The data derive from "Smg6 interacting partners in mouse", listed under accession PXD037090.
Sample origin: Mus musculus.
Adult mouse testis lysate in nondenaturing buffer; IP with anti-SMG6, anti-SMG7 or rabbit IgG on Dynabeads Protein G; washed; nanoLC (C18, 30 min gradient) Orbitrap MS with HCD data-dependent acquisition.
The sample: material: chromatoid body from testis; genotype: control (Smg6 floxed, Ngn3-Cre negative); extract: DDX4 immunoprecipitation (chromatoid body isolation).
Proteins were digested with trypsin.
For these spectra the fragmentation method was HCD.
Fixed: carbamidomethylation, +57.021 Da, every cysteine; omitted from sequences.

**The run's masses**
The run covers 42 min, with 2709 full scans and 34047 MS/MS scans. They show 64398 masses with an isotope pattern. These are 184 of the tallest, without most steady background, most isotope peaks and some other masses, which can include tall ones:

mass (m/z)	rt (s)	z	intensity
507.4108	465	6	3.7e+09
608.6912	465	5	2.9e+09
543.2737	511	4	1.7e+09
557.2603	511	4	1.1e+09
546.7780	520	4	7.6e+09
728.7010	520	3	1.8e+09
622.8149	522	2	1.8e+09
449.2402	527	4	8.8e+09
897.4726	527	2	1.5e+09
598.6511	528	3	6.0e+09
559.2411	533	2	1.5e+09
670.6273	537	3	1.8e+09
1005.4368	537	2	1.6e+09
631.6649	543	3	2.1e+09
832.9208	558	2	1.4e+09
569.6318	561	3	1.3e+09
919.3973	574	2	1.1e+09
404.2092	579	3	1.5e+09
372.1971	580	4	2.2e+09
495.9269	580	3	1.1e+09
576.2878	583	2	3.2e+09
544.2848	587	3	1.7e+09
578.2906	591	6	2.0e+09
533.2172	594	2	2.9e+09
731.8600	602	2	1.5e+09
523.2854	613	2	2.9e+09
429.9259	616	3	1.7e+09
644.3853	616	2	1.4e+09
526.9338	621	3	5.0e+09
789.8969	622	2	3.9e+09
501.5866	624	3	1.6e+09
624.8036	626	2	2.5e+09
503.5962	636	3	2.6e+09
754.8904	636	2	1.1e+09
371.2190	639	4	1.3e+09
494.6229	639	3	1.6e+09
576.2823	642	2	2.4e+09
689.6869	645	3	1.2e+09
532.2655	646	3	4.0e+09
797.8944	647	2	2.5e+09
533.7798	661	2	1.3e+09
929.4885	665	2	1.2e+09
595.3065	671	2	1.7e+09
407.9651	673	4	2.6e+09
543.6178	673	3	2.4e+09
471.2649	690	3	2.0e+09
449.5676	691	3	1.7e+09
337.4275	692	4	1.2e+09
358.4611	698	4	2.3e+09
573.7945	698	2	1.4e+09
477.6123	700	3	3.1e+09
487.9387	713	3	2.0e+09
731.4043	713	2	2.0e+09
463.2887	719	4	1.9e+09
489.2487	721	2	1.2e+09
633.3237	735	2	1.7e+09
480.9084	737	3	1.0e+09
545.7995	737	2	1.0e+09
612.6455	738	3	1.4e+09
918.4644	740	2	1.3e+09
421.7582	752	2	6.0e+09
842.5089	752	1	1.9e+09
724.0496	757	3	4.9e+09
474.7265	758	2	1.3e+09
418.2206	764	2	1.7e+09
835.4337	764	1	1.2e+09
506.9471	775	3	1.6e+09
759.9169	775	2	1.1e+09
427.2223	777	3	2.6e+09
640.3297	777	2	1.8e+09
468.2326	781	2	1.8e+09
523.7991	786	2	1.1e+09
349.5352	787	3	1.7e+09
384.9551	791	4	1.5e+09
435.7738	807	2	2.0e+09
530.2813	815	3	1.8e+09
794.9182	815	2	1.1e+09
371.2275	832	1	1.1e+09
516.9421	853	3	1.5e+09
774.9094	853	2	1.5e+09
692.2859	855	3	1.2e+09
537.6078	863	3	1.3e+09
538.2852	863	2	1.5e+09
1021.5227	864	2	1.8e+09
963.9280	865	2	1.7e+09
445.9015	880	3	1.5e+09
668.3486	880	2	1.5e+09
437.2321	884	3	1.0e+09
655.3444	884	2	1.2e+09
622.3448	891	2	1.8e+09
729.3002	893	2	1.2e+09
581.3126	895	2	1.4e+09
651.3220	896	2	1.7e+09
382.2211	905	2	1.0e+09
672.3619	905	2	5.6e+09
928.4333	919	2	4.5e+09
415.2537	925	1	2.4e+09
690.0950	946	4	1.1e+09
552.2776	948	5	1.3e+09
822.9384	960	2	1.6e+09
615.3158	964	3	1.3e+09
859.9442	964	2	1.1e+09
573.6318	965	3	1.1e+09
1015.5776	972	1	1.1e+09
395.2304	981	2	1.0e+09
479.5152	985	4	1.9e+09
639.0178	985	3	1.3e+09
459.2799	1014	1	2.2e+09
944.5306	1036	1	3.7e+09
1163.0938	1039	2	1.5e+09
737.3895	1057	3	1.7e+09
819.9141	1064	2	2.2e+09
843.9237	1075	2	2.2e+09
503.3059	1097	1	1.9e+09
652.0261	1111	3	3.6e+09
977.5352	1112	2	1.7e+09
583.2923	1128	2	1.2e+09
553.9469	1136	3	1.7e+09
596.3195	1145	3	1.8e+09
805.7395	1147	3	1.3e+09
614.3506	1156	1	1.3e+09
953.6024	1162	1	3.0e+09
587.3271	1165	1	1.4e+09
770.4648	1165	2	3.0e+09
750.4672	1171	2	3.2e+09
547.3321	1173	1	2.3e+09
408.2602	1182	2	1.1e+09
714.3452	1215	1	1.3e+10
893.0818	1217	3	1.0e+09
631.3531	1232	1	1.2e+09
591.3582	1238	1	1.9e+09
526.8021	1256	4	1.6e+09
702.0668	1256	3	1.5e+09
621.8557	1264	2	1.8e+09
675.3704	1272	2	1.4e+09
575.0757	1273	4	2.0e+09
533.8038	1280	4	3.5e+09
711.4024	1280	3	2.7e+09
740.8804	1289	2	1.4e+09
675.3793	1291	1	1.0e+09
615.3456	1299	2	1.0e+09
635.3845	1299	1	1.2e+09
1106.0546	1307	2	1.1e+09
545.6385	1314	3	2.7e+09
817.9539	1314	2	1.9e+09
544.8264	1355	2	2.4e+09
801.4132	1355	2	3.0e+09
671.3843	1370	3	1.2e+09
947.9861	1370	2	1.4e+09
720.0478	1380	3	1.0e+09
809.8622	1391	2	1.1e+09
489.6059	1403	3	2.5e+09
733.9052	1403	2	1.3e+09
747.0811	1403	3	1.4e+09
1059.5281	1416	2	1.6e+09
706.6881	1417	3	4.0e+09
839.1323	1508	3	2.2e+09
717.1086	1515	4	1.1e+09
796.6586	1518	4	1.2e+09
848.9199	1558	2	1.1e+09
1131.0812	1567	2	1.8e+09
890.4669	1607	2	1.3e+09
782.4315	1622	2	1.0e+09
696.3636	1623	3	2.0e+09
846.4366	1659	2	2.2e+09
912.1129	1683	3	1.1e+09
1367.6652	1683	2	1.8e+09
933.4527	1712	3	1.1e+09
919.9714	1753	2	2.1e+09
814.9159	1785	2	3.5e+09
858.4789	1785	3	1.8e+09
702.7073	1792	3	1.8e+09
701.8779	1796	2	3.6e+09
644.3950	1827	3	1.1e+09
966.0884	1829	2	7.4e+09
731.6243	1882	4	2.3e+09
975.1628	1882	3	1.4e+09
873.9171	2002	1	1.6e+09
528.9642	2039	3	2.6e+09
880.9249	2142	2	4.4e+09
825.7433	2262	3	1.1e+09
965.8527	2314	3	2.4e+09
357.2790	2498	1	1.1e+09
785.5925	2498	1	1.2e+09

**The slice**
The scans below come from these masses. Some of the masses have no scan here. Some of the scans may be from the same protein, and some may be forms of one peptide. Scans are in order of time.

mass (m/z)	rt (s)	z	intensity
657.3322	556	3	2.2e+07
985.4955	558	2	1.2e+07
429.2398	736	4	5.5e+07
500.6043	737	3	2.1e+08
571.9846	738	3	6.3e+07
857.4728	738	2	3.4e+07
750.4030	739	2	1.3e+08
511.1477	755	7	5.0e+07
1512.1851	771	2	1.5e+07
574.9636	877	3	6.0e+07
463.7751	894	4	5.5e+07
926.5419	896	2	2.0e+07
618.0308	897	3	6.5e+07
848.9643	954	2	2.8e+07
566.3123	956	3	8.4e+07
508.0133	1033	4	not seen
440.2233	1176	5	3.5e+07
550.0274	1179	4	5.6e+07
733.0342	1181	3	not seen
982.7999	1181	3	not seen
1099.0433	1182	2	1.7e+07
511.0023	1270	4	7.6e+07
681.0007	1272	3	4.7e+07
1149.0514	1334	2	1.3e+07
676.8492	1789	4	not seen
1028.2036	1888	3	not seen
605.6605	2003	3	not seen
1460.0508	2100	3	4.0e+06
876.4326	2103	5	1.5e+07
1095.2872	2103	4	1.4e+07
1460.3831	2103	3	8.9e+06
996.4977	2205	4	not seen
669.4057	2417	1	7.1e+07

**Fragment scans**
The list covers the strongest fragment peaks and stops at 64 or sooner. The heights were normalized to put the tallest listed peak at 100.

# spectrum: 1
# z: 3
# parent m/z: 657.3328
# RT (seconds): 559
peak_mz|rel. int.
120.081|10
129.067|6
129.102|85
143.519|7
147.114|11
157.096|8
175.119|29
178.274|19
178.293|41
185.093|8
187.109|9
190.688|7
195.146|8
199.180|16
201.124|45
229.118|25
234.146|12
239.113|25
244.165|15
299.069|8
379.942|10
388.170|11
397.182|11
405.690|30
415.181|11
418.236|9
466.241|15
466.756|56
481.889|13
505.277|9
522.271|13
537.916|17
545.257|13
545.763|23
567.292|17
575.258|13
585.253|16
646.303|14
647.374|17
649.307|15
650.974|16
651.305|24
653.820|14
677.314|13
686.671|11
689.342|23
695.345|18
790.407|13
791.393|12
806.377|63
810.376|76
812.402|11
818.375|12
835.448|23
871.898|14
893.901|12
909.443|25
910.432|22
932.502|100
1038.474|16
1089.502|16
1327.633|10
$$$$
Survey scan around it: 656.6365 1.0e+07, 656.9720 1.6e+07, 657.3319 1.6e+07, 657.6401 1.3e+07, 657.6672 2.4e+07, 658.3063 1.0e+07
Peak labels: 147.114 is y1, 244.165 is y2, 647.374 is y6, 835.448 is y8, 418.236 is y8²⁺, 932.502 is y9, 466.756 is y9²⁺, 239.113 is b2, 466.241 is b4, 567.292 is b5, 695.345 is b6, 810.376 is b7, 405.690 is b7²⁺, 909.443 is b8, 1038.474 is b9, 129.102 is y1-H2O, 522.271 is y10-H2O²⁺, 397.182 is b7-NH3²⁺, 415.181 is internal-EPST
Peptide call: THNLTQDVEPSTSTSKPK (confident, 99%)
Protein: NFX-like protein (1700019M22Rik, Q9DA62)

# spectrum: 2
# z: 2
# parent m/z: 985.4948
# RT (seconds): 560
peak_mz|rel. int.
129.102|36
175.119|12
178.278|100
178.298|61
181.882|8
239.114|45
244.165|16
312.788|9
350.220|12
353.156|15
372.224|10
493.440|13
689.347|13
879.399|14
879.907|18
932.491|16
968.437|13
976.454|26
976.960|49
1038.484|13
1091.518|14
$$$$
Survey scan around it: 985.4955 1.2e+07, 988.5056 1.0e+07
Same neutral mass as scan 1, in a different charge state and at about the same time. Shared peaks include that scan's b2, b9 and y2.
Peak labels: 244.165 is y2, 239.114 is b2, 353.156 is b3, 1038.484 is b9, 129.102 is y1-H2O
Peptide call: THNLTQDVEPSTSTSKPK (tentative, 60%)
Protein: NFX-like protein (1700019M22Rik, Q9DA62), if the peptide is right

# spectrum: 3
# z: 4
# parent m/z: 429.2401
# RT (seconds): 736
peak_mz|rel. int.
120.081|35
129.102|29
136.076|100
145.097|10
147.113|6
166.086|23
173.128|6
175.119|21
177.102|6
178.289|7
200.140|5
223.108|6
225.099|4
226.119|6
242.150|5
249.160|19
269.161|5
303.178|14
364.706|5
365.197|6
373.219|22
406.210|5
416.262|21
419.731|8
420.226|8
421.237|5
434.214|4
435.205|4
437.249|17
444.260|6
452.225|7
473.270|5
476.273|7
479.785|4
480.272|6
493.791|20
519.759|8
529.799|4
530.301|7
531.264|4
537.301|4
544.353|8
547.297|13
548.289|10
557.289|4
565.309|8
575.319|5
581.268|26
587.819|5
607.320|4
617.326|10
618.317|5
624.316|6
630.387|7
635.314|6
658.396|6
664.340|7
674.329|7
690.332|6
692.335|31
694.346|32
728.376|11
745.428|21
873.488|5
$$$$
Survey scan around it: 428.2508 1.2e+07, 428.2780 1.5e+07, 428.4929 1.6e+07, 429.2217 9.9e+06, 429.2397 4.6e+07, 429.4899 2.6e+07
Peak labels: 175.119 is y1, 303.178 is y2, 416.262 is y3, 544.353 is y4, 658.396 is y5, 745.428 is y6, 373.219 is y6²⁺, 873.488 is y7, 437.249 is y7²⁺, 493.791 is y8²⁺, 575.319 is y9²⁺, 365.197 is b3, 452.225 is b4, 565.309 is b5, 728.376 is b6, 421.237 is b7²⁺, 364.706 is y6-NH3²⁺, 434.214 is b4-H2O, 547.297 is b5-H2O, 548.289 is b5-NH3, 200.140 is a2, 225.099 is internal-HS, 242.150 is internal-LQ, 136.076 is Y immonium
Peptide call: NIHSLYLQSNKIQR (confident, 99%)
Protein: Leucine-rich repeat-containing protein 46 (Lrrc46, Q9DAP0)

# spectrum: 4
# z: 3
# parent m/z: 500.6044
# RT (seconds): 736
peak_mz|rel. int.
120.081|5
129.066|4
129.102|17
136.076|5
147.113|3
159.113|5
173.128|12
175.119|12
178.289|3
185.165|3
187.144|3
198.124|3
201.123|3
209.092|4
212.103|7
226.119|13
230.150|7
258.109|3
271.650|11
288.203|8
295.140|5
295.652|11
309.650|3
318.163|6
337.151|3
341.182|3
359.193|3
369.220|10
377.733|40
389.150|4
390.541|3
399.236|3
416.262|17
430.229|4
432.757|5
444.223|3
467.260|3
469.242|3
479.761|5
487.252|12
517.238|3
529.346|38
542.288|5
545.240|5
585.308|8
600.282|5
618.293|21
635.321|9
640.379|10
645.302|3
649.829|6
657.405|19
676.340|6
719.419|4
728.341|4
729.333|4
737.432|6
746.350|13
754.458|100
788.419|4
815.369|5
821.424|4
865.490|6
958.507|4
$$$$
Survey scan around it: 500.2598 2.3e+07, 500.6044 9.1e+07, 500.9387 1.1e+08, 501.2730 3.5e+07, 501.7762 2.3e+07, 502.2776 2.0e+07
Peak labels: 175.119 is y1, 288.203 is y2, 416.262 is y3, 529.346 is y4, 657.405 is y5, 754.458 is y6, 377.733 is y6²⁺, 230.150 is b2, 359.193 is b3, 430.229 is b4, 487.252 is b5, 618.293 is b6, 309.650 is b6²⁺, 746.350 is b7, 399.236 is y3-NH3, 640.379 is y5-NH3, 737.432 is y6-NH3, 369.220 is y6-NH3²⁺, 865.490 is y7-NH3, 341.182 is b3-H2O, 469.242 is b5-H2O, 600.282 is b6-H2O, 728.341 is b7-H2O, 129.066 is internal-AG, 198.124 is internal-QP-CO, 226.119 is internal-QP, 258.109 is internal-EAG, 389.150 is internal-EAGM, 467.260 is internal-QPQL
Peptide call: TKEAGMQPQLQIR (confident, 99%)
Protein: Hypoxia up-regulated protein 1 (Hyou1, Q9JKR6)

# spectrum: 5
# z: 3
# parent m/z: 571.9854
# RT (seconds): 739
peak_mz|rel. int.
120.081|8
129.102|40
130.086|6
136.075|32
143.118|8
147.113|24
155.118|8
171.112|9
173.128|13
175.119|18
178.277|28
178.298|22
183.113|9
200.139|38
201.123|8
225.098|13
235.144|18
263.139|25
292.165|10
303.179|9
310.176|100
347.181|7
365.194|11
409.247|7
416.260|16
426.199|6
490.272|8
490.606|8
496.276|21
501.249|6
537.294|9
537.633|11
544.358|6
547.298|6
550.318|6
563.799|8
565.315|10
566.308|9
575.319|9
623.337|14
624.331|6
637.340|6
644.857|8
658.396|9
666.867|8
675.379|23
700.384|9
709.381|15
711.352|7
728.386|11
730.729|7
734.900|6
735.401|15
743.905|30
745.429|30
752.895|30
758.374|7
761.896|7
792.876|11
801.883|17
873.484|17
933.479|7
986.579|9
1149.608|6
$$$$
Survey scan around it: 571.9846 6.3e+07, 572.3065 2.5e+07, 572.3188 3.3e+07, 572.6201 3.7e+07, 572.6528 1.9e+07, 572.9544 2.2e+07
The same neutral mass as scan 3, at another charge and at about the same time. The peaks in common include scan 3's y1, y2, y3, y4, y5, y6, y7 and y9²⁺.
Peak labels: 175.119 is y1, 303.179 is y2, 416.260 is y3, 544.358 is y4, 658.396 is y5, 745.429 is y6, 873.484 is y7, 986.579 is y8, 575.319 is y9²⁺, 675.379 is y11²⁺, 743.905 is y12²⁺, 496.276 is y12³⁺, 365.194 is b3, 565.315 is b5, 728.386 is b6, 666.867 is y11-NH3²⁺, 734.900 is y12-H2O²⁺, 735.401 is y12-NH3²⁺, 347.181 is b3-H2O, 547.298 is b5-H2O, 711.352 is b6-NH3, 761.896 is b13-NH3²⁺, 200.139 is a2, 566.308 is p-NH3³⁺, 501.249 is internal-HSLY, 136.075 is Y immonium
Peptide call: NIHSLYLQSNKIQR (confident, 99%)
Protein: Leucine-rich repeat-containing protein 46 (Lrrc46, Q9DAP0)

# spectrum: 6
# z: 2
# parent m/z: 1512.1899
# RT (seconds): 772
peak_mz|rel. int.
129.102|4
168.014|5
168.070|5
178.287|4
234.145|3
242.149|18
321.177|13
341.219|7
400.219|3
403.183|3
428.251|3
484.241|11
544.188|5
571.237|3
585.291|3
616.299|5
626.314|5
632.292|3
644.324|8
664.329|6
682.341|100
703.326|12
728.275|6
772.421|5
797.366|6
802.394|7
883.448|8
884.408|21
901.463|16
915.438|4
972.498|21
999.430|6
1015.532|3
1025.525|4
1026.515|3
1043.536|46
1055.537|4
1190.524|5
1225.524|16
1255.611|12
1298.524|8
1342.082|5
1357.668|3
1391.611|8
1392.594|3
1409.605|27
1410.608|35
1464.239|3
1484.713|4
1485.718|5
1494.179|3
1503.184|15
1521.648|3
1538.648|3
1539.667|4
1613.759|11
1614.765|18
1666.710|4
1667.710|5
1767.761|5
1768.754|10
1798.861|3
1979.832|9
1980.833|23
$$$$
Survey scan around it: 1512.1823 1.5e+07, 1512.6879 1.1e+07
Peak labels: 234.145 is y2, 321.177 is y3, 484.241 is y4, 585.291 is y5, 682.341 is y6, 797.366 is y7, 884.408 is y8, 999.430 is y9, 1225.524 is y11, 1409.605 is y13, 1538.648 is y14, 1666.710 is y16, 1767.761 is y17, 1979.832 is y19, 242.149 is b2, 341.219 is b3, 428.251 is b4, 644.324 is b6, 772.421 is b7, 901.463 is b8, 972.498 is b9, 1043.536 is b10, 1255.611 is b12, 1484.713 is b15, 1613.759 is b16, 129.102 is y1-H2O, 664.329 is y6-H2O, 626.314 is b6-H2O, 883.448 is b8-H2O, 1025.525 is b10-H2O, 1026.515 is b10-NH3, 1503.184 is p-NH3²⁺, 400.219 is internal-KEAA, 403.183 is internal-VSSE, 544.188 is internal-PEDSD, 571.237 is internal-PDTGAE, 1410.608 is y13+i, 1485.718 is b15+i, 1614.765 is b16+i, 1667.710 is y16+i, 1768.754 is y17+i, 1980.833 is y19+i
Peptide call: IQVSSEKEAAPDTGAEPSPEDSDPTYSSK as its M+1 isotope (confident, 99%)
Protein: Cell cycle and apoptosis regulator protein 2 (Ccar2, Q8VDP4)

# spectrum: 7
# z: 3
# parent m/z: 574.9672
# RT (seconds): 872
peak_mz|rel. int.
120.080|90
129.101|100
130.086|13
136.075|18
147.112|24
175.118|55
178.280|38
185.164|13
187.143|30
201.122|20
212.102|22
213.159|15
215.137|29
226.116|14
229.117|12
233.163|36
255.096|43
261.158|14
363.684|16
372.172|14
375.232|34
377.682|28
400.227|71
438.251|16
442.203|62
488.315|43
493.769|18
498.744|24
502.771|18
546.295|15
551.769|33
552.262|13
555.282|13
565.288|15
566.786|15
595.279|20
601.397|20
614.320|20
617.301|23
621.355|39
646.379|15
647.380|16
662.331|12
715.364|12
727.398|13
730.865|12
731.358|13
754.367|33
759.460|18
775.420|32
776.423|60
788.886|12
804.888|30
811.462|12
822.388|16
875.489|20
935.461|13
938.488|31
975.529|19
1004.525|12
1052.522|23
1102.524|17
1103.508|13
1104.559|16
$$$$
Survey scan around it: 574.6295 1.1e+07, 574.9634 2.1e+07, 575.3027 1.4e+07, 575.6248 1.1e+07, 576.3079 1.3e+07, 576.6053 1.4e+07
Peak labels: 175.118 is y1, 400.227 is y3, 614.320 is y5, 727.398 is y6, 617.301 is b5, 377.682 is b6²⁺, 442.203 is b7²⁺, 498.744 is b8²⁺, 555.282 is b9²⁺, 662.331 is b11²⁺, 120.080 is F immonium
Peptide call: SRFPEHELIVDPQR (confident, 99%)
Protein: Hypoxia up-regulated protein 1 (Hyou1, Q9JKR6)

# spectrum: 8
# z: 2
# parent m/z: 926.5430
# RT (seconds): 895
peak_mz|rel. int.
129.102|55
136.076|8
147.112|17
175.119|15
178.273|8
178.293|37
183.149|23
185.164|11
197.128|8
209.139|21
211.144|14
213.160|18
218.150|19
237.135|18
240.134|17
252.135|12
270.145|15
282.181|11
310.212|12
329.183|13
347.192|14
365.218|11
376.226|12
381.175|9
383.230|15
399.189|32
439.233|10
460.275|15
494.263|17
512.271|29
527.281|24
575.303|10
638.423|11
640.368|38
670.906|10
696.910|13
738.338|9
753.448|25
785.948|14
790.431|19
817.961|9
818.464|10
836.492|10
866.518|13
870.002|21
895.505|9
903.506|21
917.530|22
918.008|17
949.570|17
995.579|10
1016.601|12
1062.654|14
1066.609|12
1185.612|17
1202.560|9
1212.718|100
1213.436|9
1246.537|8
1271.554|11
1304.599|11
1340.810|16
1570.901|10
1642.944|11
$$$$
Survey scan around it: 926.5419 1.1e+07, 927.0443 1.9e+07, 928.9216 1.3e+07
Peak labels: 147.112 is y1, 218.150 is y2, 347.192 is y3, 460.275 is y4, 575.303 is y5, 790.431 is y7, 903.506 is y8, 1016.601 is y9, 1212.718 is y11, 1340.810 is y12, 670.906 is y12²⁺, 1570.901 is y14, 785.948 is y14²⁺, 870.002 is y16²⁺, 211.144 is b2, 282.181 is b3, 383.230 is b4, 512.271 is b5, 640.368 is b6, 836.492 is b8, 949.570 is b9, 1062.654 is b10, 696.910 is b13²⁺, 753.448 is b14²⁺, 817.961 is b15²⁺, 129.102 is y1-H2O, 329.183 is y3-H2O, 365.218 is b4-H2O, 494.263 is b5-H2O, 183.149 is a2, 917.530 is p-H2O²⁺, 185.164 is internal-VL-CO, 197.128 is internal-PV, 213.160 is internal-VL, 252.135 is internal-PAT-H2O, 270.145 is internal-PAT, 310.212 is internal-PVL, 399.189 is internal-PATE, 527.281 is internal-PATEK, 638.423 is internal-PVLLSK, 818.464 is b15²⁺+i
Peptide call: LPATEKPVLLSKDIEAK (confident, 99%)
Protein: Hypoxia up-regulated protein 1 (Hyou1, Q9JKR6)

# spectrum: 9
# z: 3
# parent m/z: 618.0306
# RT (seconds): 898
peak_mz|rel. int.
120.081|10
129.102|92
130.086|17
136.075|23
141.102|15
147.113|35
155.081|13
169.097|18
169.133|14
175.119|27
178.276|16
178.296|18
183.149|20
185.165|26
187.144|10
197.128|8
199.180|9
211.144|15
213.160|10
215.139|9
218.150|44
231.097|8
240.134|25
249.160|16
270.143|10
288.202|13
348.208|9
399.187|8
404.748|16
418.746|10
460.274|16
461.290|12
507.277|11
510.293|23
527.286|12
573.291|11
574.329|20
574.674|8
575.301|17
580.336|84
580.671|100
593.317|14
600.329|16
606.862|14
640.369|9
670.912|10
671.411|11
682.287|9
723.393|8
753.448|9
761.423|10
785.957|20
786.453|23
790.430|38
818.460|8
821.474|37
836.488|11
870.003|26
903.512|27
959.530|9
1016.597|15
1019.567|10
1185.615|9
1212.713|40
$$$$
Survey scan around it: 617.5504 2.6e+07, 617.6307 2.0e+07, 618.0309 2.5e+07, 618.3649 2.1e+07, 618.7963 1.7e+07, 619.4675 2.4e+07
Same neutral mass as scan 8, at another charge and at about the same time. Recurring here: that scan's y5, y7, y8, y9, y11, y12²⁺, y14²⁺ and y16²⁺.
Peak labels: 147.113 is y1, 218.150 is y2, 460.274 is y4, 575.301 is y5, 790.430 is y7, 903.512 is y8, 1016.597 is y9, 1212.713 is y11, 606.862 is y11²⁺, 670.912 is y12²⁺, 785.957 is y14²⁺, 821.474 is y15²⁺, 870.003 is y16²⁺, 580.336 is y16³⁺, 211.144 is b2, 640.369 is b6, 836.488 is b8, 418.746 is b8²⁺, 753.448 is b14²⁺, 129.102 is y1-H2O, 130.086 is y1-NH3, 183.149 is a2, 270.143 is internal-PAT, 399.187 is internal-PATE, 580.671 is y16³⁺+i, 671.411 is y12²⁺+i, 786.453 is y14²⁺+i
Peptide call: LPATEKPVLLSKDIEAK (confident, 99%)
Protein: Hypoxia up-regulated protein 1 (Hyou1, Q9JKR6)

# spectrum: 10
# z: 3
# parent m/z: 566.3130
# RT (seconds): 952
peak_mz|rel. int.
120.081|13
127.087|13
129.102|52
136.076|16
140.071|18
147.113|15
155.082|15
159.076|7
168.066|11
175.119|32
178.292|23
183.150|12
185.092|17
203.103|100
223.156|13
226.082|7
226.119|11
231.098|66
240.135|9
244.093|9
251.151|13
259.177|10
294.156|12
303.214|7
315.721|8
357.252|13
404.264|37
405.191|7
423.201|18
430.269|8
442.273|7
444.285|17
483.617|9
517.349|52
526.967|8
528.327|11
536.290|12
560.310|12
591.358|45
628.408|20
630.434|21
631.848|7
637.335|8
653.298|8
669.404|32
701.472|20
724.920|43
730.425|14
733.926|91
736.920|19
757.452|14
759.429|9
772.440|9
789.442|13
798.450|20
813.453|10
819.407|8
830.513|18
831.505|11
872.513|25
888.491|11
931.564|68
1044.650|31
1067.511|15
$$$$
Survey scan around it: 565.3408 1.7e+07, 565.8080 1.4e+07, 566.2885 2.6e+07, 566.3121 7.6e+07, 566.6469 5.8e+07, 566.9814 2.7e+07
Peak labels: 175.119 is y1, 303.214 is y2, 404.264 is y3, 517.349 is y4, 259.177 is y4²⁺, 630.434 is y5, 315.721 is y5²⁺, 701.472 is y6, 830.513 is y7, 931.564 is y8, 1044.650 is y9, 591.358 is y10²⁺, 669.404 is y12²⁺, 733.926 is y13²⁺, 798.450 is y14²⁺, 231.098 is b2, 653.298 is b6, 1067.511 is b10, 724.920 is y13-H2O²⁺, 789.442 is y14-H2O²⁺, 203.103 is a2, 560.310 is p-H2O³⁺, 223.156 is internal-HI-CO, 251.151 is internal-HI, 294.156 is internal-GVH, 423.201 is internal-EGVH
Peptide call: TEEGVHITEALITKR (confident, 99%)
Protein: Leucine-rich repeat-containing protein 46 (Lrrc46, Q9DAP0)

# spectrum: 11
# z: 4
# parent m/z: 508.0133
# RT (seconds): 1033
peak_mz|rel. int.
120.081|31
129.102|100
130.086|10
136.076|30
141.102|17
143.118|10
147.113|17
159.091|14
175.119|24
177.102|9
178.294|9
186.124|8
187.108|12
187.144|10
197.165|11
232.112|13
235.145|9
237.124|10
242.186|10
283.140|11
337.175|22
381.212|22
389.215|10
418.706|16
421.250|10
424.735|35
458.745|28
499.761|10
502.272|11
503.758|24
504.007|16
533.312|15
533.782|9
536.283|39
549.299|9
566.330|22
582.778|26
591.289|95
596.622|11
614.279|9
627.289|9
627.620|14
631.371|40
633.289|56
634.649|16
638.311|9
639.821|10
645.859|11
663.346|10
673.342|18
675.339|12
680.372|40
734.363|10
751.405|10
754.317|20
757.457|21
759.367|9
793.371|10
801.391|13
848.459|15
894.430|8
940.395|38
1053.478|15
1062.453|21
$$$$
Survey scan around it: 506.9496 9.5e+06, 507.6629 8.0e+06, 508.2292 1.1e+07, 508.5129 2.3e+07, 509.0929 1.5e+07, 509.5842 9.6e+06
Peak labels: 147.113 is y1, 381.212 is y7²⁺, 848.459 is y8, 424.735 is y8²⁺, 801.391 is y15²⁺, 894.430 is y17²⁺, 596.622 is y17³⁺, 242.186 is b2, 591.289 is b11²⁺, 129.102 is y1-H2O, 130.086 is y1-NH3, 582.778 is b11-NH3²⁺, 503.758 is p-NH3⁴⁺, 504.007 is p-NH3⁴⁺+i
Peptide call: KLEGGQQVGM[Oxidation]HSRGTQTAK (fairly confident, 85%)
Protein: Serine/threonine-protein kinase Nek9 (Nek9, Q8K1R7)

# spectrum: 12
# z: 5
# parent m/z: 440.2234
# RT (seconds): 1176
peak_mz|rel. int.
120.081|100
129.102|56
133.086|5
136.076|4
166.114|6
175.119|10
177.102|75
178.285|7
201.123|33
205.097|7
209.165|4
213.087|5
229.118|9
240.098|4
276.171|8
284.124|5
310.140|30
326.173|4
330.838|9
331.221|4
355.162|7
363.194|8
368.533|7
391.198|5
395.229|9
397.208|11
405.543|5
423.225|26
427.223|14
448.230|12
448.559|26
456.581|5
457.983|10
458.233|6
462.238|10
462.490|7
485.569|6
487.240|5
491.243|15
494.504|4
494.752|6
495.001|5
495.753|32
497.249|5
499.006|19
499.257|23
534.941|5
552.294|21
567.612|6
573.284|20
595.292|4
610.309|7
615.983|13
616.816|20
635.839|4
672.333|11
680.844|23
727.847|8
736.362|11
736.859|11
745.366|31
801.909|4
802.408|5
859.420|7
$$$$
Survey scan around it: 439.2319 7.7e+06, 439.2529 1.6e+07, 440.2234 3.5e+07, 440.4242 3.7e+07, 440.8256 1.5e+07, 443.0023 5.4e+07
Peak labels: 175.119 is y1, 331.221 is y2, 166.114 is y2²⁺, 363.194 is y5²⁺, 427.223 is y6²⁺, 495.753 is y7²⁺, 330.838 is y7³⁺, 552.294 is y8²⁺, 368.533 is y8³⁺, 616.816 is y9²⁺, 680.844 is y10²⁺, 745.366 is y11²⁺, 497.249 is y11³⁺, 801.909 is y12²⁺, 534.941 is y12³⁺, 859.420 is y13²⁺, 573.284 is y13³⁺, 615.983 is y14³⁺, 205.097 is b2, 595.292 is b5, 736.859 is b12²⁺, 487.240 is y7-NH3²⁺, 672.333 is y10-NH3²⁺, 736.362 is y11-H2O²⁺, 177.102 is a2, 201.123 is internal-DL-CO, 229.118 is internal-DL, 276.171 is internal-FK, 391.198 is internal-FKD, 120.081 is F immonium, 802.408 is y12²⁺+i
Peptide call: GFFKDLEQELHQHQERR (confident, 99%)
Protein: Leucine-rich repeat-containing protein 46 (Lrrc46, Q9DAP0)

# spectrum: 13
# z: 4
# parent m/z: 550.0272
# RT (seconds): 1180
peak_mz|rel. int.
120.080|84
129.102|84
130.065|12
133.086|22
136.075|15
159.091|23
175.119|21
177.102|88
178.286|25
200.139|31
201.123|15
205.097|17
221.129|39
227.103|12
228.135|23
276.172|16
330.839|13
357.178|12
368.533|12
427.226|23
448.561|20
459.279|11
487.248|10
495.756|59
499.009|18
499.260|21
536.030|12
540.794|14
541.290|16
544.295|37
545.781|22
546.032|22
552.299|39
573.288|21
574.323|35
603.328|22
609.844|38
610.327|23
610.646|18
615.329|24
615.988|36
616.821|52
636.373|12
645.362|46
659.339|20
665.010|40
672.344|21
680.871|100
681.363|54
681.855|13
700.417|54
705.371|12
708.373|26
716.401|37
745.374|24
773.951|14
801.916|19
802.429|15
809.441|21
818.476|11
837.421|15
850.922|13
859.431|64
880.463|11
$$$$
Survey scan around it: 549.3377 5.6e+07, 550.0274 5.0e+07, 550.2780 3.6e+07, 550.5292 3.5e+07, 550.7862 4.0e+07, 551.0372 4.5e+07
The same neutral mass as scan 12, in a different charge state and at about the same time. The peaks in common include that scan's y8²⁺, y8³⁺, y9²⁺, y11²⁺, y12²⁺, y13²⁺, y13³⁺ and y14³⁺.
Peak labels: 175.119 is y1, 427.226 is y6²⁺, 495.756 is y7²⁺, 330.839 is y7³⁺, 552.299 is y8²⁺, 368.533 is y8³⁺, 616.821 is y9²⁺, 745.374 is y11²⁺, 801.916 is y12²⁺, 859.431 is y13²⁺, 573.288 is y13³⁺, 615.988 is y14³⁺, 665.010 is y15³⁺, 499.009 is y15⁴⁺, 205.097 is b2, 708.373 is b6, 837.421 is b7, 487.248 is y7-NH3²⁺, 672.344 is y10-NH3²⁺, 850.922 is y13-NH3²⁺, 177.102 is a2, 545.781 is p-NH3⁴⁺, 276.172 is internal-FK, 120.080 is F immonium, 499.260 is y15⁴⁺+i, 546.032 is p-NH3⁴⁺+i
Peptide call: GFFKDLEQELHQHQERR (confident, 99%)
Protein: Leucine-rich repeat-containing protein 46 (Lrrc46, Q9DAP0)

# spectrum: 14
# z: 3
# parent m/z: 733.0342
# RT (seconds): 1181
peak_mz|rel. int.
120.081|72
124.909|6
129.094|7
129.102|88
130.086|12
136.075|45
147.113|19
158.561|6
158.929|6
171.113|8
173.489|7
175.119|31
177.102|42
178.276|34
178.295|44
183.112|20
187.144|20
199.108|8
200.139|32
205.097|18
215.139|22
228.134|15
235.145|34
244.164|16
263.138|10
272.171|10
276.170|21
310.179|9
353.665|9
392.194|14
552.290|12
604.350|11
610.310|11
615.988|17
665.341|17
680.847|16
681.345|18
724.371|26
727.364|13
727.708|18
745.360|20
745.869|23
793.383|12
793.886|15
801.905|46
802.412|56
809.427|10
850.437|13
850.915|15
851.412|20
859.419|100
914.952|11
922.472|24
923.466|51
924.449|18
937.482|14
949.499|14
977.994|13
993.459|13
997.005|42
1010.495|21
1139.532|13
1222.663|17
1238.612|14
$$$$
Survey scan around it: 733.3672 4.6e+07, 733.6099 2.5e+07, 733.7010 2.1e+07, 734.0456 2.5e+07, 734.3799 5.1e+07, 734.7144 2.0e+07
The same neutral mass as scan 12, at another charge and at about the same time. Shared peaks include scan 12's b2, y1, y8²⁺, y10²⁺, y11²⁺, y12²⁺ and y13²⁺.
Peak labels: 175.119 is y1, 552.290 is y8²⁺, 680.847 is y10²⁺, 745.360 is y11²⁺, 801.905 is y12²⁺, 859.419 is y13²⁺, 923.466 is y14²⁺, 997.005 is y15²⁺, 205.097 is b2, 793.383 is y12-NH3²⁺, 850.915 is y13-NH3²⁺, 914.952 is y14-NH3²⁺, 177.102 is a2, 727.364 is p-NH3³⁺, 120.081 is F immonium, 681.345 is y10²⁺+i, 793.886 is y12-NH3²⁺+i, 802.412 is y12²⁺+i, 851.412 is y13-NH3²⁺+i
Peptide call: GFFKDLEQELHQHQERR (confident, 99%)
Protein: Leucine-rich repeat-containing protein 46 (Lrrc46, Q9DAP0)
Likely co-fragmented peptide: QVVEGGYEVLNMK (2+), giving 147.113 is y1, 228.134 is b2, 392.194 is y3, 604.350 is y5, 1010.495 is y9, 1139.532 is y10, 1238.612 is y11

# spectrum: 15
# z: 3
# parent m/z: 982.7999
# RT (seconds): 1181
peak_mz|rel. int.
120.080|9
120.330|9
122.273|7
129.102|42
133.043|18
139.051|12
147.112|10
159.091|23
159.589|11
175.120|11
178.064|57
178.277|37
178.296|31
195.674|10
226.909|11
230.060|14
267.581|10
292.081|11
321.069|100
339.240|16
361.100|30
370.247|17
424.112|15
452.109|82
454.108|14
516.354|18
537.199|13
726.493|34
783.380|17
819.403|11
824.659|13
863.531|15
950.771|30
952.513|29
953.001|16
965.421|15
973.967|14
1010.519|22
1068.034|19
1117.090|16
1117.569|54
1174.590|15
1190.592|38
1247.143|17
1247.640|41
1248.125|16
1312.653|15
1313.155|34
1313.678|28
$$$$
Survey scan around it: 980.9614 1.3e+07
Peak labels: 147.112 is y1, 516.354 is y4, 726.493 is y6, 863.531 is y7, 952.513 is y16²⁺, 1117.090 is y19²⁺, 1190.592 is y20²⁺, 1247.143 is y21²⁺, 1312.653 is y22²⁺, 321.069 is b2, 452.109 is b3, 129.102 is y1-H2O, 370.247 is y3-H2O, 133.043 is a1, 424.112 is a3, 339.240 is internal-PLK, 120.080 is F immonium, 1247.640 is y21²⁺+i, 1313.155 is y22²⁺+i
Peptide call: CCMLFVDDMAEPRETPEHPLKQLK as its M+2 isotope (fairly confident, 90%)
Protein: Cell cycle and apoptosis regulator protein 2 (Ccar2, Q8VDP4)

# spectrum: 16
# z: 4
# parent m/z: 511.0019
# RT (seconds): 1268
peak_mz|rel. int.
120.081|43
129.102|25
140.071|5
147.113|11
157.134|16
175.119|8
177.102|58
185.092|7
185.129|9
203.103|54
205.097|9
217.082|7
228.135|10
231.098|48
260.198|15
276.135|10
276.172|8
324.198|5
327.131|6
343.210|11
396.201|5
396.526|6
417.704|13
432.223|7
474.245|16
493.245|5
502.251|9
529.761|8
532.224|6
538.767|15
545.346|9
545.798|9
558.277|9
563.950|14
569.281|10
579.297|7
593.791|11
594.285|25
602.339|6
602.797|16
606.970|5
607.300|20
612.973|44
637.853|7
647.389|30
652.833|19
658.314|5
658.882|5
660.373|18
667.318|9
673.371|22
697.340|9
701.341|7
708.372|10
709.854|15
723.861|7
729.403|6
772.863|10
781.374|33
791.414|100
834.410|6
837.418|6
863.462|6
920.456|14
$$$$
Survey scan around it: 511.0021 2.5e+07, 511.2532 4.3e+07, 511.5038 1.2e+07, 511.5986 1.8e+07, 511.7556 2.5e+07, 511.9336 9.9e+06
Relative to scan 13, the neutral mass is about 156.10 Da lighter. The peaks in common include that scan's b2, b6, b7 and y1. Shifted by that mass, divided by the ion's charge: that scan's y7²⁺ to 417.704 (y6²⁺ here), y8²⁺ to 474.245 (y7²⁺ here), y9²⁺ to 538.767 (y8²⁺ here), y11²⁺ to 667.318 (y10²⁺ here), y12²⁺ to 723.861 (y11²⁺ here).
Peak labels: 175.119 is y1, 432.223 is y3, 569.281 is y4, 697.340 is y5, 417.704 is y6²⁺, 474.245 is y7²⁺, 538.767 is y8²⁺, 602.797 is y9²⁺, 667.318 is y10²⁺, 723.861 is y11²⁺, 781.374 is y12²⁺, 563.950 is y13³⁺, 612.973 is y14³⁺, 205.097 is b2, 708.372 is b6, 837.418 is b7, 529.761 is y8-H2O²⁺, 593.791 is y9-H2O²⁺, 594.285 is y9-NH3²⁺, 658.314 is y10-H2O²⁺, 772.863 is y12-NH3²⁺, 177.102 is a2, 276.172 is internal-FK, 120.081 is F immonium
Peptide call: GFFKDLEQELHQHQER (confident, 99%)
Protein: Leucine-rich repeat-containing protein 46 (Lrrc46, Q9DAP0)
Likely co-fragmented peptide: TEMDWVLK (2+), giving 147.113 is y1, 231.098 is b2, 260.198 is y2, 545.346 is y4, 660.373 is y5, 791.414 is y6, 920.456 is y7

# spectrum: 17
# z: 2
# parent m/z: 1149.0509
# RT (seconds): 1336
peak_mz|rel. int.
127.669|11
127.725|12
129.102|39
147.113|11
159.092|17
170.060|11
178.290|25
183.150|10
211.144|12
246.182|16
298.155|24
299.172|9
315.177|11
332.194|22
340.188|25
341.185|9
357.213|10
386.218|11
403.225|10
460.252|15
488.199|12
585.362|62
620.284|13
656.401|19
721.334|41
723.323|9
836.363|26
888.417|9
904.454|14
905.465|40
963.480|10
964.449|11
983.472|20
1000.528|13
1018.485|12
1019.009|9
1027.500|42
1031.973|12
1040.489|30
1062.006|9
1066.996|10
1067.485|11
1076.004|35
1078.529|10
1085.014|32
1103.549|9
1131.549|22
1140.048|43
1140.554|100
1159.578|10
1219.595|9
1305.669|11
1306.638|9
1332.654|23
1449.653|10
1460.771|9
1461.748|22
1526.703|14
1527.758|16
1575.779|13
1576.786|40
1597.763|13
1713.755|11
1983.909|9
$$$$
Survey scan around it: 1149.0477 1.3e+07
Peak labels: 147.113 is y1, 246.182 is y2, 585.362 is y5, 656.401 is y6, 1159.578 is y10, 1306.638 is y11, 1526.703 is y13, 1597.763 is y14, 315.177 is b2, 386.218 is b3, 1076.004 is b19²⁺, 129.102 is y1-H2O, 357.213 is y3-H2O, 1027.500 is y9-H2O, 298.155 is b2-NH3, 1066.996 is b19-H2O²⁺, 1067.485 is b19-NH3²⁺, 1140.048 is p-H2O²⁺, 1140.554 is p-NH3²⁺, 340.188 is internal-PIE, 159.092 is W immonium
Peptide call: WKAANEAGYFNEEMAPIEVK (confident, 99%)
Protein: 3-ketoacyl-CoA thiolase, mitochondrial (Acaa2, Q8BWT1)

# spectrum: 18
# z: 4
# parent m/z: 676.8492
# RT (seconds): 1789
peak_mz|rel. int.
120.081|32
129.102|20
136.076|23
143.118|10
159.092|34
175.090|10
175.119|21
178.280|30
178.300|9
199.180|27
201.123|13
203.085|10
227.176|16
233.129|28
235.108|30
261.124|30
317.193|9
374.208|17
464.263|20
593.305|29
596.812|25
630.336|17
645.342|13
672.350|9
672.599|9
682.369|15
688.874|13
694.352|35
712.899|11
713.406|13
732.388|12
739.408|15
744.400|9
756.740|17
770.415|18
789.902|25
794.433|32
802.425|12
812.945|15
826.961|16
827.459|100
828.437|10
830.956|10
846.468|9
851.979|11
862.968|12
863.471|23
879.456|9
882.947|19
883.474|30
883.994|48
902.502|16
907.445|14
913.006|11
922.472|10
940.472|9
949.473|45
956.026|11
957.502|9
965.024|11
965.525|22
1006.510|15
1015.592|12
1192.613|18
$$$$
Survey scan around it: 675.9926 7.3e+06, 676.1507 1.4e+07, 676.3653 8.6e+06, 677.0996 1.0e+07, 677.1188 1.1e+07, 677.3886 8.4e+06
Peak labels: 175.119 is y1, 317.193 is y3, 464.263 is y4, 593.305 is y5, 694.352 is y6, 922.472 is y8, 630.336 is b6, 907.445 is b9, 688.874 is b13²⁺, 949.473 is b18²⁺, 940.472 is b18-H2O²⁺, 672.350 is p-H2O⁴⁺, 672.599 is p-NH3⁴⁺, 120.081 is F immonium, 136.076 is Y immonium
Peptide call: RTPFGAYGGLLKDFSATDLTEFAAR (fairly confident, 90%)
Protein: 3-ketoacyl-CoA thiolase, mitochondrial (Acaa2, Q8BWT1)

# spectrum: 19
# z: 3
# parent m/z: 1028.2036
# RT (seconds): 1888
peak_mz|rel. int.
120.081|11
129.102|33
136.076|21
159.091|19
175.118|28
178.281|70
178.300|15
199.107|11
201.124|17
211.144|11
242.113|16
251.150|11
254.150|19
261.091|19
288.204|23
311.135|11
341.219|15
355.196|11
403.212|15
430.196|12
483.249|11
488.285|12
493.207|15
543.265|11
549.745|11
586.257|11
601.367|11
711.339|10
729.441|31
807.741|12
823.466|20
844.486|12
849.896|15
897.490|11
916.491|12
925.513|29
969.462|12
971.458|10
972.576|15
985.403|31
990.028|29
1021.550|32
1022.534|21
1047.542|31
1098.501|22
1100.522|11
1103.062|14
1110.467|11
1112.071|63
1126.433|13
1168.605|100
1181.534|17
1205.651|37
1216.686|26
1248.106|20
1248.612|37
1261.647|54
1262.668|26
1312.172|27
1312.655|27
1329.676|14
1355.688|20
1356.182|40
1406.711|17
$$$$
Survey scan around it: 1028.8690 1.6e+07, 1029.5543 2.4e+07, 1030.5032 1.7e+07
Peak labels: 175.118 is y1, 288.204 is y2, 488.285 is y4, 601.367 is y5, 844.486 is y7, 972.576 is y8, 1216.686 is y10, 823.466 is y15²⁺, 925.513 is y17²⁺, 990.028 is y18²⁺, 1047.542 is y19²⁺, 1112.071 is y20²⁺, 1168.605 is y21²⁺, 1261.647 is y22²⁺, 1312.172 is y23²⁺, 1355.688 is y24²⁺, 201.124 is b2, 916.491 is y17-H2O²⁺, 1103.062 is y20-H2O²⁺, 254.150 is b3-H2O, 355.196 is b4-H2O, 1022.534 is p-NH3³⁺, 120.081 is F immonium, 159.091 is W immonium, 1356.182 is y24²⁺+i
Peptide call: LSATSTWLEDEGFGATTVMLKDKLAELR (fairly confident, 90%)
Protein: Hypoxia up-regulated protein 1 (Hyou1, Q9JKR6)

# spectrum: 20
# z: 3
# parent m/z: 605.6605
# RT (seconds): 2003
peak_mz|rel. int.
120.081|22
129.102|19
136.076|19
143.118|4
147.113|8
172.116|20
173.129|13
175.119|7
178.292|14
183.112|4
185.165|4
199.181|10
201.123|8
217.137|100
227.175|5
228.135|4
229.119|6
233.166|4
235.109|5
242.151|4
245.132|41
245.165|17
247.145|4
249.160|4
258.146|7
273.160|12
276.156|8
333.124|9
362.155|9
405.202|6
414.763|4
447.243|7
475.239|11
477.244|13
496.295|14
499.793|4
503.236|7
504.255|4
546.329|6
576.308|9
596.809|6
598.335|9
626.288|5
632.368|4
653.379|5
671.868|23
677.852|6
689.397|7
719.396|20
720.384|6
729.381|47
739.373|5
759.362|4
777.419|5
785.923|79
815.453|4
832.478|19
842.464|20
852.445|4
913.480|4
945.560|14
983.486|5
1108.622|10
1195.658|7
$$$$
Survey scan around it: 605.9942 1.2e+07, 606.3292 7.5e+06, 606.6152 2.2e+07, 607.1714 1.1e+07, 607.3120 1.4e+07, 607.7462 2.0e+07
Peak labels: 147.113 is y1, 276.156 is y2, 405.202 is y3, 632.368 is y5, 719.396 is y6, 832.478 is y7, 945.560 is y8, 1108.622 is y9, 1195.658 is y10, 598.335 is y10²⁺, 671.868 is y11²⁺, 729.381 is y12²⁺, 785.923 is y13²⁺, 842.464 is y14²⁺, 245.132 is b2, 983.486 is b8, 129.102 is y1-H2O, 258.146 is y2-H2O, 815.453 is y7-NH3, 720.384 is y12-H2O²⁺, 777.419 is y13-NH3²⁺, 217.137 is a2, 173.129 is internal-LS-CO, 183.112 is internal-LS-H2O, 199.181 is internal-LI-CO, 201.123 is internal-LS, 227.175 is internal-LI, 229.119 is internal-ID, 235.109 is internal-FS, 120.081 is F immonium, 136.076 is Y immonium
Peptide call: MLIDFSYLLSKVEEK (confident, 99%)
Protein: Histone acetyltransferase KAT7 (Kat7, Q5SVQ0)

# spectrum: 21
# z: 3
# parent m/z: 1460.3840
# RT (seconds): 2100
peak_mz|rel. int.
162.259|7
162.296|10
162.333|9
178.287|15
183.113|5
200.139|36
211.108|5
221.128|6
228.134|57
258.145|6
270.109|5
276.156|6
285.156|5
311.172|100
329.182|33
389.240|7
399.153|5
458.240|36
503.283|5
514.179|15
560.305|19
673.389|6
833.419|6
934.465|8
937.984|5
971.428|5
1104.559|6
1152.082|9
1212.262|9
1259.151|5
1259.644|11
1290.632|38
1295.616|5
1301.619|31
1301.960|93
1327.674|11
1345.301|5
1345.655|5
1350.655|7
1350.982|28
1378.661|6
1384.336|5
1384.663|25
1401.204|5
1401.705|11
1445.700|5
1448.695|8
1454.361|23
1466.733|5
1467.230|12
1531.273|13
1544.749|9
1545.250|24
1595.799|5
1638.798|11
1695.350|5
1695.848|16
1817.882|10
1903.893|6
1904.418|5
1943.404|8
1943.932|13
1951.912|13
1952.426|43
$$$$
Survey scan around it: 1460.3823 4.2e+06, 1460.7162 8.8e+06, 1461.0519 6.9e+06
Peak labels: 276.156 is y2, 389.240 is y3, 503.283 is y4, 560.305 is y5, 673.389 is y6, 833.419 is y7, 934.465 is y8, 1290.632 is y12, 937.984 is y17²⁺, 1152.082 is y21²⁺, 1259.151 is y23²⁺, 1327.674 is y24²⁺, 1401.204 is y25²⁺, 1466.733 is y26²⁺, 1695.350 is y30²⁺, 1350.655 is y36³⁺, 1384.336 is y37³⁺, 228.134 is b2, 329.182 is b3, 1544.749 is b27²⁺, 258.145 is y2-H2O, 211.108 is b2-NH3, 311.172 is b3-H2O, 458.240 is b4-H2O, 200.139 is a2, 1454.361 is p-NH3³⁺, 270.109 is internal-PGD, 285.156 is internal-IGN, 399.153 is internal-PGDE, 514.179 is internal-PGDED, 1259.644 is y23²⁺+i, 1350.982 is y36³⁺+i, 1384.663 is y37³⁺+i, 1401.705 is y25²⁺+i, 1467.230 is y26²⁺+i, 1545.250 is b27²⁺+i, 1695.848 is y30²⁺+i
Peptide call: NLTFPGDEDLSEKMFHTLGELETVRLDGEGITCIGNLEK as its M+1 isotope (confident, 99%)
Protein: Leucine-rich repeat-containing protein 46 (Lrrc46, Q9DAP0)

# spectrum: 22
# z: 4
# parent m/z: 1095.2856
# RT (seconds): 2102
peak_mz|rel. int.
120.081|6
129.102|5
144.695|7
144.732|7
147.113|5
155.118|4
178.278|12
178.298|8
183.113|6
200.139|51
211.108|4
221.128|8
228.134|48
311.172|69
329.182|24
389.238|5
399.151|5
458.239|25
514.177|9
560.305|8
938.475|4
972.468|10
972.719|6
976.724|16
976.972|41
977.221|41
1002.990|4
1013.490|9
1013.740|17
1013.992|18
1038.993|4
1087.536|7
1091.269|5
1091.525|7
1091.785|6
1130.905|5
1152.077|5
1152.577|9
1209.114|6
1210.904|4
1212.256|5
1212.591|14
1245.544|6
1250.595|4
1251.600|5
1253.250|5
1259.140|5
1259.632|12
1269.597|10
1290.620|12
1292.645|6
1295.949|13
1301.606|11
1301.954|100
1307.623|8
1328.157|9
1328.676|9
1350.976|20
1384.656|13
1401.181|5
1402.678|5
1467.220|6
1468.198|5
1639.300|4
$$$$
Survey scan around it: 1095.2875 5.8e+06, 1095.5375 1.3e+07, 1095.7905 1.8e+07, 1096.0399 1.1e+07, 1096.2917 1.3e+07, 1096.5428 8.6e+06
Peak labels: 147.113 is y1, 389.238 is y3, 560.305 is y5, 1290.620 is y12, 1152.077 is y21²⁺, 1259.140 is y23²⁺, 1301.606 is y35³⁺, 228.134 is b2, 329.182 is b3, 1292.645 is b35³⁺, 129.102 is y1-H2O, 1087.536 is y10-NH3, 211.108 is b2-NH3, 311.172 is b3-H2O, 458.239 is b4-H2O, 200.139 is a2, 399.151 is internal-PGDE, 514.177 is internal-PGDED, 120.081 is F immonium, 1152.577 is y21²⁺+i, 1259.632 is y23²⁺+i
Peptide call: NLTFPGDEDLSEKMFHTLGELETVRLDGEGITCIGNLEK (fairly confident, 90%)
Protein: Leucine-rich repeat-containing protein 46 (Lrrc46, Q9DAP0)

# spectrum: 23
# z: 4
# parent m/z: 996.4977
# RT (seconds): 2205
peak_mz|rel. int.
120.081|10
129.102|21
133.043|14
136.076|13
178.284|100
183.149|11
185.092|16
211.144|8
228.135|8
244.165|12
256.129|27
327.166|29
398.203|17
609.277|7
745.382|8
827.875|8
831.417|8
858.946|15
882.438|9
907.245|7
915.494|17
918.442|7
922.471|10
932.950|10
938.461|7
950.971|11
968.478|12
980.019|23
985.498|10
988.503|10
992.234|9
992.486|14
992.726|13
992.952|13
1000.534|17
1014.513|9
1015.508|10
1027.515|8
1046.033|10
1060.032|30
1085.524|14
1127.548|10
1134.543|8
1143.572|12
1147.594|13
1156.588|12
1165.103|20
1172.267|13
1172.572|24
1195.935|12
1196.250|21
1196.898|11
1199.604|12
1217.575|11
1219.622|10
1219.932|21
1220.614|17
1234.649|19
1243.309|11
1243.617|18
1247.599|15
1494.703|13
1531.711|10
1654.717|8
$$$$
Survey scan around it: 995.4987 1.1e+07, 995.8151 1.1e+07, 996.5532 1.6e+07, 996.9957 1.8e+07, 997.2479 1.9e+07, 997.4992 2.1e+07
Peak labels: 244.165 is y2, 1000.534 is y8, 1147.594 is y9, 1234.649 is y10, 1494.703 is y12, 827.875 is y13²⁺, 932.950 is y15²⁺, 1195.935 is y30³⁺, 185.092 is b2, 256.129 is b3, 327.166 is b4, 398.203 is b5, 1219.622 is b13, 858.946 is b17²⁺, 915.494 is b18²⁺, 980.019 is b19²⁺, 1060.032 is b20²⁺, 1165.103 is b22²⁺, 129.102 is y1-H2O, 1156.588 is b22-NH3²⁺, 228.135 is a3, 992.234 is p-NH3⁴⁺, 120.081 is F immonium, 133.043 is C(cam) immonium, 992.486 is p-NH3⁴⁺+i
Peptide call: [Acetyl]-AAAAAASHLNLDALREVLECPICMESFTEEQLRPK (fairly confident, 90%)
Protein: E3 ubiquitin-protein ligase TRIM32 (Trim32, Q8CH72)

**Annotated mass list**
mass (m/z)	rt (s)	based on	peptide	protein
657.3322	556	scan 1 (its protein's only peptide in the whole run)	THNLTQDVEPSTSTSKPK	NFX-like protein (Q9DA62) (rests on one peptide)
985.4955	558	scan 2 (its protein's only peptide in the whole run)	THNLTQDVEPSTSTSKPK (uncertain)	NFX-like protein (Q9DA62), if the peptide is right (rests on one peptide)
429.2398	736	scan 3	NIHSLYLQSNKIQR	Lrrc46
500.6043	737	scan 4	TKEAGMQPQLQIR	Hyou1
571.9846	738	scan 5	NIHSLYLQSNKIQR	Lrrc46
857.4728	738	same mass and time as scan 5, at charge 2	NIHSLYLQSNKIQR	Lrrc46
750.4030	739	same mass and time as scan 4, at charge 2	TKEAGMQPQLQIR	Hyou1
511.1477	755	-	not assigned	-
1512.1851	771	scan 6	IQVSSEKEAAPDTGAEPSPEDSDPTYSSK as its M+1 isotope	Ccar2
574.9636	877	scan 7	SRFPEHELIVDPQR	Hyou1
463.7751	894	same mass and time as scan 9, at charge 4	LPATEKPVLLSKDIEAK	Hyou1
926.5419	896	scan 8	LPATEKPVLLSKDIEAK	Hyou1
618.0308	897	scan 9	LPATEKPVLLSKDIEAK	Hyou1
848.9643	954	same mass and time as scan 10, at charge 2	TEEGVHITEALITKR	Lrrc46
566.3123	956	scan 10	TEEGVHITEALITKR	Lrrc46
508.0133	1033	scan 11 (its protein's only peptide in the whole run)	KLEGGQQVGM[Oxidation]HSRGTQTAK	Nek9 (rests on one peptide)
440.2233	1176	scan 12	GFFKDLEQELHQHQERR	Lrrc46
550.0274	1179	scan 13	GFFKDLEQELHQHQERR	Lrrc46
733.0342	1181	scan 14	GFFKDLEQELHQHQERR	Lrrc46
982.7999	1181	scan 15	CCMLFVDDMAEPRETPEHPLKQLK as its M+2 isotope	Ccar2
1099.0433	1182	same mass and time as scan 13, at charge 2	GFFKDLEQELHQHQERR	Lrrc46
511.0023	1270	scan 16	GFFKDLEQELHQHQER	Lrrc46
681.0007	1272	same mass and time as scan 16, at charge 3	GFFKDLEQELHQHQER	Lrrc46
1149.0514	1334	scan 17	WKAANEAGYFNEEMAPIEVK	Acaa2
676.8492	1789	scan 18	RTPFGAYGGLLKDFSATDLTEFAAR	Acaa2
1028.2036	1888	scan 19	LSATSTWLEDEGFGATTVMLKDKLAELR	Hyou1
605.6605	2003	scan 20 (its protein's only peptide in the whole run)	MLIDFSYLLSKVEEK	Kat7 (rests on one peptide)
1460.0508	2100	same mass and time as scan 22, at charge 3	NLTFPGDEDLSEKMFHTLGELETVRLDGEGITCIGNLEK	Lrrc46
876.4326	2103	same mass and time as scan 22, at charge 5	NLTFPGDEDLSEKMFHTLGELETVRLDGEGITCIGNLEK	Lrrc46
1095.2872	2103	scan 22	NLTFPGDEDLSEKMFHTLGELETVRLDGEGITCIGNLEK	Lrrc46
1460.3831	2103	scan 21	NLTFPGDEDLSEKMFHTLGELETVRLDGEGITCIGNLEK as its M+1 isotope	Lrrc46
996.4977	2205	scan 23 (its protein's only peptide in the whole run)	[Acetyl]-AAAAAASHLNLDALREVLECPICMESFTEEQLRPK	Trim32 (rests on one peptide)
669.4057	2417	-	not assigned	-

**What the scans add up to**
- Scans 3, 5, 10, 12, 13, 14, 16, 21 and 22: 5 peptides of Leucine-rich repeat-containing protein 46 (Lrrc46, Q9DAP0). These scans cover residues 15-68, 71-84 and 204-220 of its 323 residues.
- Scans 4, 7, 8, 9 and 19: 4 peptides of Hypoxia up-regulated protein 1 (Hyou1, Q9JKR6). These scans cover residues 118-131, 250-262, 775-802 and 878-894 of its 999 residues.
- Scans 6 and 15: 2 peptides of Cell cycle and apoptosis regulator protein 2 (Ccar2, Q8VDP4). These scans cover residues 281-309 and 324-347 of its 922 residues.
- Scans 17 and 18: 2 peptides of 3-ketoacyl-CoA thiolase, mitochondrial (Acaa2, Q8BWT1). These scans cover residues 14-38 and 190-209 of its 397 residues.